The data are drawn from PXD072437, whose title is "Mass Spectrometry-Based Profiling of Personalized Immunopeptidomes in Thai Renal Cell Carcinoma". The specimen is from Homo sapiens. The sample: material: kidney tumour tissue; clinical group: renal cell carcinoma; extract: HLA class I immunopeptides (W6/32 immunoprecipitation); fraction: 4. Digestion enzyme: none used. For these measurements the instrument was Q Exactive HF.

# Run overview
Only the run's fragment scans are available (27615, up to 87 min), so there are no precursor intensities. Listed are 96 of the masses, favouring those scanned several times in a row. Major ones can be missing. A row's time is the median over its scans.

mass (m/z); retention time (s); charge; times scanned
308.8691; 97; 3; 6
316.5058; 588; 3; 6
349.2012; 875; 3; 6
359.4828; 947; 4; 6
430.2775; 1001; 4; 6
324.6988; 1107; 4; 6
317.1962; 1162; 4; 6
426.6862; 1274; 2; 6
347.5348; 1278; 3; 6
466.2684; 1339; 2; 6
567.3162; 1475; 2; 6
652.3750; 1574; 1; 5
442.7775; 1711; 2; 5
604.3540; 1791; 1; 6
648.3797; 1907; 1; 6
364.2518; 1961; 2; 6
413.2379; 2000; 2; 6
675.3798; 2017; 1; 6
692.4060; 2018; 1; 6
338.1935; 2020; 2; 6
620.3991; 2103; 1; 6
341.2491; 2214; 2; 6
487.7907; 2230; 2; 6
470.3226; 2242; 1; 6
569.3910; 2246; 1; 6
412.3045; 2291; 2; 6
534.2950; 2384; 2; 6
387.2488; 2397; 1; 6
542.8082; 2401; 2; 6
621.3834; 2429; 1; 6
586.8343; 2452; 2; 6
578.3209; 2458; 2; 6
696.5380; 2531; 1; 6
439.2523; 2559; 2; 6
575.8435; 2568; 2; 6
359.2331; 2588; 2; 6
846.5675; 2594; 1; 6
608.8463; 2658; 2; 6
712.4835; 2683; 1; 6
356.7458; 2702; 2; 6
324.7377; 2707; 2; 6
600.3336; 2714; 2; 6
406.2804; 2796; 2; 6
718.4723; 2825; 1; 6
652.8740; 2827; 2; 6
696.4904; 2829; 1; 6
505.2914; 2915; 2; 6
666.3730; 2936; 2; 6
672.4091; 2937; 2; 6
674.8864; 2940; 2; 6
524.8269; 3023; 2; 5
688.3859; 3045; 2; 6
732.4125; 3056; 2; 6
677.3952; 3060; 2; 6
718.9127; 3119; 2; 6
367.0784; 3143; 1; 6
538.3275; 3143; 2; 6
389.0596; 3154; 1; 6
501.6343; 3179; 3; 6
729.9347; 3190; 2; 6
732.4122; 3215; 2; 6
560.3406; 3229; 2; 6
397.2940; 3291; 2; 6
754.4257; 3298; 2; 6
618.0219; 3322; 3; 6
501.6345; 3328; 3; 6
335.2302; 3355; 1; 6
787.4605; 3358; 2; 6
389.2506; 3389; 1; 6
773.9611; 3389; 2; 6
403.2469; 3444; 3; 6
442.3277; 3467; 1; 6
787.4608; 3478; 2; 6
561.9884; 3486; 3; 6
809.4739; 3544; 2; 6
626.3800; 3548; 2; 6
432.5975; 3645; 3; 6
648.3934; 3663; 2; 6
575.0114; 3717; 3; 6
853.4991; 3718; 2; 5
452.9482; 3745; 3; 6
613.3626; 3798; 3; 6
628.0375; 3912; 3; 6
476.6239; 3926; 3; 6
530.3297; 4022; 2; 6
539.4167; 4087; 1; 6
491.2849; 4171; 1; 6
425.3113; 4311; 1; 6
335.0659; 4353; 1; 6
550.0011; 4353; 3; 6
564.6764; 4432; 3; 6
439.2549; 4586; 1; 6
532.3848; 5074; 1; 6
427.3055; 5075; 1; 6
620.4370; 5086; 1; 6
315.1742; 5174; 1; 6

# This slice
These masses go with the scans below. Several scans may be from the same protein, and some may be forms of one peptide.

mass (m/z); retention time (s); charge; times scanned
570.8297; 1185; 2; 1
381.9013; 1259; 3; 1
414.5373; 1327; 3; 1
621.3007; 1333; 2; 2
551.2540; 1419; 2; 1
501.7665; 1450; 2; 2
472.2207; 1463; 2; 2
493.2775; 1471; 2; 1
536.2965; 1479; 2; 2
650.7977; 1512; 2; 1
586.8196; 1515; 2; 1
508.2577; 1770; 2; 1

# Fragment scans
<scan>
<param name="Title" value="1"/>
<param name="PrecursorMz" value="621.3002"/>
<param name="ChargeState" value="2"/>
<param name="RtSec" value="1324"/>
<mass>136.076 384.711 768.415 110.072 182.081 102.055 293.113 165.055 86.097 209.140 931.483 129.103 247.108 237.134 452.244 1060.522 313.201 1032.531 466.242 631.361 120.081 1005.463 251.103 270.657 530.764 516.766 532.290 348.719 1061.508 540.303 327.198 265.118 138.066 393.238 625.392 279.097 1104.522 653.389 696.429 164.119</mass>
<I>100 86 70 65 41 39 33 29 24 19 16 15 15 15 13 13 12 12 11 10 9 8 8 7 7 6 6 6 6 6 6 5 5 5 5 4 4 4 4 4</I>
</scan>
Marked peaks:
  182.081 y1
  1005.463 y7
  237.134 b2
  393.238 b3
  540.303 b4
  270.657 b4++
  653.389 b5
  327.198 b5++
  768.415 b6
  384.711 b6++
  931.483 b7
  466.242 b7++
  1060.522 b8
  530.764 b8++
  293.113 y2-H2O
  209.140 a2
  625.392 a5
  1032.531 a8
  251.103 internal DY-CO
  279.097 internal DY
  532.290 internal RFID
  86.097 imm. L/I
  102.055 imm. E
  110.072 imm. H
  120.081 imm. F
  136.076 imm. Y
Putative peptide: HVRFIDYEY (prob. 99%)
Protein: Ethanolamine kinase 2 (ETNK2, Q9NVF9)

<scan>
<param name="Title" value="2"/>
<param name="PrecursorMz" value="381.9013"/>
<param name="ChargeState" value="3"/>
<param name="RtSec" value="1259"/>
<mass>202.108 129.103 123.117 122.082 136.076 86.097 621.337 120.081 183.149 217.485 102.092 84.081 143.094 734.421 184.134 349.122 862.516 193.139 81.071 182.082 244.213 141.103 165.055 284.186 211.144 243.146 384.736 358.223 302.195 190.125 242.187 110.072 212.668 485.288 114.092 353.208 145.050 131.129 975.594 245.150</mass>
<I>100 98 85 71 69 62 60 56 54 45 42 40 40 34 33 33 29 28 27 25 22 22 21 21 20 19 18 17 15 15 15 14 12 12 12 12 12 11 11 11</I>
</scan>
Marked peaks:
  182.082 y1
  621.337 y5
  734.421 y6
  862.516 y7
  975.594 y8
  358.223 y9+++
  302.195 b6-NH3++
  141.103 a2
  84.081 imm. K-NH3
  86.097 imm. L/I
  136.076 imm. Y
Putative peptide: APLKLPRVSY (prob. 99%)
Protein: Nucleus accumbens-associated protein 2 (NACC2, Q96BF6)

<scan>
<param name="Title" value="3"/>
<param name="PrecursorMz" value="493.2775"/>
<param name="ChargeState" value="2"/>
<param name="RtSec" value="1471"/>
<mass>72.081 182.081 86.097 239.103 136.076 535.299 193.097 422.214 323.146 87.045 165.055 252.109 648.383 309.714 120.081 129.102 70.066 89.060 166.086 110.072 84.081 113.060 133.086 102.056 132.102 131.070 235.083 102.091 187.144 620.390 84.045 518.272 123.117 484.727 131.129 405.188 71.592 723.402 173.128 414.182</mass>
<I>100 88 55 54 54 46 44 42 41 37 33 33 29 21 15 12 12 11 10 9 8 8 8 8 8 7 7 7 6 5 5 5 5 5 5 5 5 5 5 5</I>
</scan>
Marked peaks:
  182.081 y1
  239.103 y2
  252.109 b2
  323.146 b3
  422.214 b4
  535.299 b5
  648.383 b6
  235.083 b2-NH3
  405.188 b4-NH3
  518.272 b5-NH3
  620.390 a6
  72.081 imm. V
  86.097 imm. L/I
  110.072 imm. H
  136.076 imm. Y
Putative peptide: NHAVLLVGY (prob. 99%)
Protein: Dipeptidyl peptidase 1 (CTSC, P53634)

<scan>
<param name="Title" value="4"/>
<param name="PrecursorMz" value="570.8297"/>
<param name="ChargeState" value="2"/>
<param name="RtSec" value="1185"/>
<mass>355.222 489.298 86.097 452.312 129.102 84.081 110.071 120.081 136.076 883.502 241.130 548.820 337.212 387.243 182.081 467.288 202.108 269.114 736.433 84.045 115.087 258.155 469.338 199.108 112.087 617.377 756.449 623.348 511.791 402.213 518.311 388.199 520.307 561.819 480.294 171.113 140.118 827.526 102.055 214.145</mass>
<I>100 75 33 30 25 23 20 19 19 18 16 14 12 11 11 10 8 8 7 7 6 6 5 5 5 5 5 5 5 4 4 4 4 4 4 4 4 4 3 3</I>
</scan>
Marked peaks:
  182.081 y1
  269.114 y2
  623.348 y5
  736.433 y6
  883.502 y7
  520.307 y8++
  258.155 b2
  518.311 b4
  617.377 b5
  387.243 b6++
  480.294 b8++
  511.791 y8-NH3++
  241.130 b2-NH3
  388.199 b3-NH3
  756.449 b6-NH3
  561.819 p-H2O++
  86.097 imm. L/I
  112.087 imm. R-NH3
  120.081 imm. F
  136.076 imm. Y
Putative peptide: TRFLVRVSY (prob. 99%)
Protein: Kinesin-like protein KIF3A (KIF3A, Q9Y496)

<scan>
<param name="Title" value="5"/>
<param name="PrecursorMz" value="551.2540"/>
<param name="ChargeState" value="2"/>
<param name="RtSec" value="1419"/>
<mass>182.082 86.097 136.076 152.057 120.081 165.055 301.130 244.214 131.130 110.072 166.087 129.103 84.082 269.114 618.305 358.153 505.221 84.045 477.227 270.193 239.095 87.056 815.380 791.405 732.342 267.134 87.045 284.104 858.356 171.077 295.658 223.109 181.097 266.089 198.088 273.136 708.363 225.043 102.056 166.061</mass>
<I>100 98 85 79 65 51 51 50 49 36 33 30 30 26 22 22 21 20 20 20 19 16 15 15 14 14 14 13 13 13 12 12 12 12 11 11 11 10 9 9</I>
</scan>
Marked peaks:
  182.082 y1
  269.114 y2
  301.130 b2
  358.153 b3
  505.221 b4
  618.305 b5
  732.342 b6
  815.380 b7-H2O
  273.136 a2
  477.227 a4
  86.097 imm. L/I
  87.056 imm. N
  110.072 imm. H
  120.081 imm. F
  136.076 imm. Y
Putative peptide: YHGFLNTSY (prob. 99%)
Protein: Lysosomal acid phosphatase (ACP2, P11117)

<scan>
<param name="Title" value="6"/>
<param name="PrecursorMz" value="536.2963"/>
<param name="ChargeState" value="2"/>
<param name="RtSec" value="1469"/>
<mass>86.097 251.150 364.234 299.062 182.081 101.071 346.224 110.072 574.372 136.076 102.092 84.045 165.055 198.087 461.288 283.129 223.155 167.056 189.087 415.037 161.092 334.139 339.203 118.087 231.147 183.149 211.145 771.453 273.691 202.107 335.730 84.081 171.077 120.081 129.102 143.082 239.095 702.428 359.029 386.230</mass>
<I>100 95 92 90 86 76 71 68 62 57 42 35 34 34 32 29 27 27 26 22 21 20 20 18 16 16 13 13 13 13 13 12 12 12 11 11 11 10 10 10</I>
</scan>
Marked peaks:
  182.081 y1
  283.129 y2
  251.150 b2
  364.234 b3
  461.288 b4
  231.147 b4++
  574.372 b5
  702.428 b6
  346.224 b3-H2O
  771.453 b7-H2O
  386.230 b7-H2O++
  223.155 a2
  161.092 internal ST-CO
  171.077 internal ST-H2O
  183.149 internal LP-CO
  189.087 internal ST
  211.145 internal LP
  339.203 internal PIQ
  84.045 imm. Q-NH3
  86.097 imm. L/I
  101.071 imm. Q
  110.072 imm. H
  136.076 imm. Y
Putative peptide: HLLPIQSTY (prob. 99%)
Protein: NK-tumor recognition protein (NKTR, P30414)

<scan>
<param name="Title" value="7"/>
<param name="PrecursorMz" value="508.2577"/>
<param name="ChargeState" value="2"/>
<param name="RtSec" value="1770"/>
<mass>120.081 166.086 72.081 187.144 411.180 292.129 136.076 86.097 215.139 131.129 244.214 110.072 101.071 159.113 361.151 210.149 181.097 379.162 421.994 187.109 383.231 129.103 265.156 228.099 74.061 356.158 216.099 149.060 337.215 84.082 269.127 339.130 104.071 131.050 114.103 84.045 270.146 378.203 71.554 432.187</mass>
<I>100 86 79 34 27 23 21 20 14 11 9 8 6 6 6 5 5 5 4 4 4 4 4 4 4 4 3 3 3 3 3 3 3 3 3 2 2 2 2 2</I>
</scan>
Marked peaks:
  166.086 y1
  265.156 y2
  215.139 b2
  378.203 b3
  74.061 a1
  187.144 a2
  159.113 internal SV-CO
  187.109 internal SV
  216.099 internal QS
  292.129 internal YQ
  361.151 internal YQS-H2O
  379.162 internal YQS
  72.081 imm. V
  84.045 imm. Q-NH3
  86.097 imm. L/I
  101.071 imm. Q
  120.081 imm. F
  136.076 imm. Y
Putative peptide: TIYQSASVF (prob. 90%)
Protein: SEC14-like protein 1 (SEC14L1, Q92503)

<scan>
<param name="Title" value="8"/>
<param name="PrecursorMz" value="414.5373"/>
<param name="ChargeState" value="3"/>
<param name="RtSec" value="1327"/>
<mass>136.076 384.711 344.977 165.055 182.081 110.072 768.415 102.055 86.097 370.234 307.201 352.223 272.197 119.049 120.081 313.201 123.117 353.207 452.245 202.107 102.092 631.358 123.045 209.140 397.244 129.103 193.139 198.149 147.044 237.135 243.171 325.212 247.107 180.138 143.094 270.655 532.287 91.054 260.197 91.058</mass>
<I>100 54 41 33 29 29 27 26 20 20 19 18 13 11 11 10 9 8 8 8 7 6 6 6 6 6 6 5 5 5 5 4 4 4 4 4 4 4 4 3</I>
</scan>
The same neutral mass as scan 1, at another charge and at about the same time. Recurring here: that scan's b2, b4++, b6, b6++ and y1.
Marked peaks:
  182.081 y1
  237.135 b2
  270.655 b4++
  768.415 b6
  384.711 b6++
  209.140 a2
  532.287 internal RFID
  86.097 imm. L/I
  102.055 imm. E
  110.072 imm. H
  120.081 imm. F
  136.076 imm. Y
Putative peptide: HVRFIDYEY (prob. 98%)
Protein: Ethanolamine kinase 2 (ETNK2, Q9NVF9)

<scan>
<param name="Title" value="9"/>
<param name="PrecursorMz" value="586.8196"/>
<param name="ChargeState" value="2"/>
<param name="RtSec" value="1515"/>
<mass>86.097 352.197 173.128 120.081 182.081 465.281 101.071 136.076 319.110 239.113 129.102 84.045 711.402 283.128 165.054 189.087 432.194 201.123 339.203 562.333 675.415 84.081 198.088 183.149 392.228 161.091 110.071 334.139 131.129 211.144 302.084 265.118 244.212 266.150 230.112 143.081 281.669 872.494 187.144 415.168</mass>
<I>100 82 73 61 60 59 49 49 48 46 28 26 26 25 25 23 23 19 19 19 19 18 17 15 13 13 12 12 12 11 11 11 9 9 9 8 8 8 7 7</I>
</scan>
Relative to scan 6, the neutral mass is about 101.05 Da heavier. Recurring here: that scan's y1 and y2. Moved by the same mass, divided by the ion's charge: scan 6's b2 to 352.197 (b3 here), b3 to 465.281 (b4 here), b4 to 562.333 (b5 here), b4++ to 281.669 (b5++ here), b5 to 675.415 (b6 here).
Marked peaks:
  182.081 y1
  283.128 y2
  239.113 b2
  352.197 b3
  465.281 b4
  562.333 b5
  281.669 b5++
  675.415 b6
  265.118 y2-H2O
  872.494 b8-H2O
  161.091 internal ST-CO
  183.149 internal LP-CO
  189.087 internal ST
  211.144 internal LP
  339.203 internal PIQ
  84.045 imm. Q-NH3
  86.097 imm. L/I
  101.071 imm. Q
  110.071 imm. H
  136.076 imm. Y
Putative peptide: THLLPIQSTY (prob. 99%)
Protein: NK-tumor recognition protein (NKTR, P30414)

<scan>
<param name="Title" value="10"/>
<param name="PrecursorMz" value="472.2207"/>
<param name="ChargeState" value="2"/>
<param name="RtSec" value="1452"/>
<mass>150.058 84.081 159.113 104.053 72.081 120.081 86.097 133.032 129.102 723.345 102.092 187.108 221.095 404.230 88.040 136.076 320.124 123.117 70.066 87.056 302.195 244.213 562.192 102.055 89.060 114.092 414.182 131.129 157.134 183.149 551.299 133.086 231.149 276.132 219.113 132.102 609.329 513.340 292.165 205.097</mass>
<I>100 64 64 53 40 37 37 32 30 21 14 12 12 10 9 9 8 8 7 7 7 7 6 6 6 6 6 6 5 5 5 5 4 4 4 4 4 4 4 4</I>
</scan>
Marked peaks:
  150.058 y1
  221.095 y2
  404.230 b4
  551.299 b5
  723.345 b7
  276.132 internal AGF
  320.124 internal FGD
  84.081 imm. K-NH3
  88.040 imm. D
  104.053 imm. M
  120.081 imm. F
Putative peptide: KAGFFGDAM (prob. 99%)
Protein: Basement membrane-specific heparan sulfate proteoglycan core protein (HSPG2, P98160)

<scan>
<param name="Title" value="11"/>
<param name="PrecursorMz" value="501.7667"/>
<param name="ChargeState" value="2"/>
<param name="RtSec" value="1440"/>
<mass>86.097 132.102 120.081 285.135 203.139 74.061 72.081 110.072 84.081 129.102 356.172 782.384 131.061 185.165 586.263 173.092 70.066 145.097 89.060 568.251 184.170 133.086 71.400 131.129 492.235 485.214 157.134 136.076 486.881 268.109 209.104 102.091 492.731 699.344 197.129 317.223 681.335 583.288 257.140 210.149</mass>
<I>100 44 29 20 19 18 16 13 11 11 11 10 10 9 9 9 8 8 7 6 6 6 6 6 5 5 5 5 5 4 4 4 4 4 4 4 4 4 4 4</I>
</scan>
Marked peaks:
  132.102 y1
  203.139 y2
  285.135 b2
  356.172 b3
  485.214 b4
  586.263 b5
  699.344 b6
  568.251 b5-H2O
  681.335 b6-H2O
  782.384 b7-H2O
  257.140 a2
  145.097 internal TA-CO
  173.092 internal TA
  209.104 internal HA
  74.061 imm. T
  86.097 imm. L/I
  110.072 imm. H
  120.081 imm. F
Putative peptide: FHAETLTAL (prob. 99%)
Protein: Solute carrier family 26 member 9 (SLC26A9, Q7LBE3)

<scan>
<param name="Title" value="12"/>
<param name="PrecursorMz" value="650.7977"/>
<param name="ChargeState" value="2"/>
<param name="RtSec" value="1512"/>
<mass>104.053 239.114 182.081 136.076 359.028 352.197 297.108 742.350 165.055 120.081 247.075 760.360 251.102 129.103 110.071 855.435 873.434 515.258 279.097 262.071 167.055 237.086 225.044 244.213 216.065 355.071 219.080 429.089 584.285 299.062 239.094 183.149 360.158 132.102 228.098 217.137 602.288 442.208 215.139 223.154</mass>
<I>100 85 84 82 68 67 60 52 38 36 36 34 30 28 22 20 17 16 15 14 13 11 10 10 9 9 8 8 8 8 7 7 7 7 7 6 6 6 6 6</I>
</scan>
Marked peaks:
  182.081 y1
  297.108 y2
  239.114 b2
  352.197 b3
  515.258 b4
  602.288 b5
  760.360 b7
  873.434 b8
  279.097 y2-H2O
  584.285 b5-H2O
  742.350 b7-H2O
  855.435 b8-H2O
  215.139 internal TL
  219.080 internal MD-CO
  247.075 internal MD
  251.102 internal YS
  360.158 internal LMD
  104.053 imm. M
  110.071 imm. H
  136.076 imm. Y
Putative peptide: THIYSGTLMDY (prob. 99%)
Protein: Tyrosine-protein kinase JAK1 (JAK1, P23458)

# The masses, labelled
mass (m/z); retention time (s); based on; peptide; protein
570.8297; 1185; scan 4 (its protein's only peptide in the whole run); TRFLVRVSY; KIF3A (rests on one peptide)
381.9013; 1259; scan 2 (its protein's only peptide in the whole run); APLKLPRVSY; NACC2 (rests on one peptide)
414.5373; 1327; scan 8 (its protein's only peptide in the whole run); HVRFIDYEY; ETNK2 (rests on one peptide)
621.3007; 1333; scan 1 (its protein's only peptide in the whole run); HVRFIDYEY; ETNK2 (rests on one peptide)
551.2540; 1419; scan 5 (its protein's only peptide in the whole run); YHGFLNTSY; ACP2 (rests on one peptide)
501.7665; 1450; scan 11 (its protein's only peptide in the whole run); FHAETLTAL; SLC26A9 (rests on one peptide)
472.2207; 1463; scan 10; KAGFFGDAM; HSPG2
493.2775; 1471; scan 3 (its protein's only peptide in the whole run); NHAVLLVGY; CTSC (rests on one peptide)
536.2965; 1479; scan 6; HLLPIQSTY; NKTR
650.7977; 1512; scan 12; THIYSGTLMDY; JAK1
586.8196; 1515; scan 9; THLLPIQSTY; NKTR
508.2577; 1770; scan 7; TIYQSASVF; SEC14L1

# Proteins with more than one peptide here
- Scans 6 and 9: 2 peptides of NK-tumor recognition protein (NKTR, P30414). These scans cover residues 641-650 of its 1462 residues.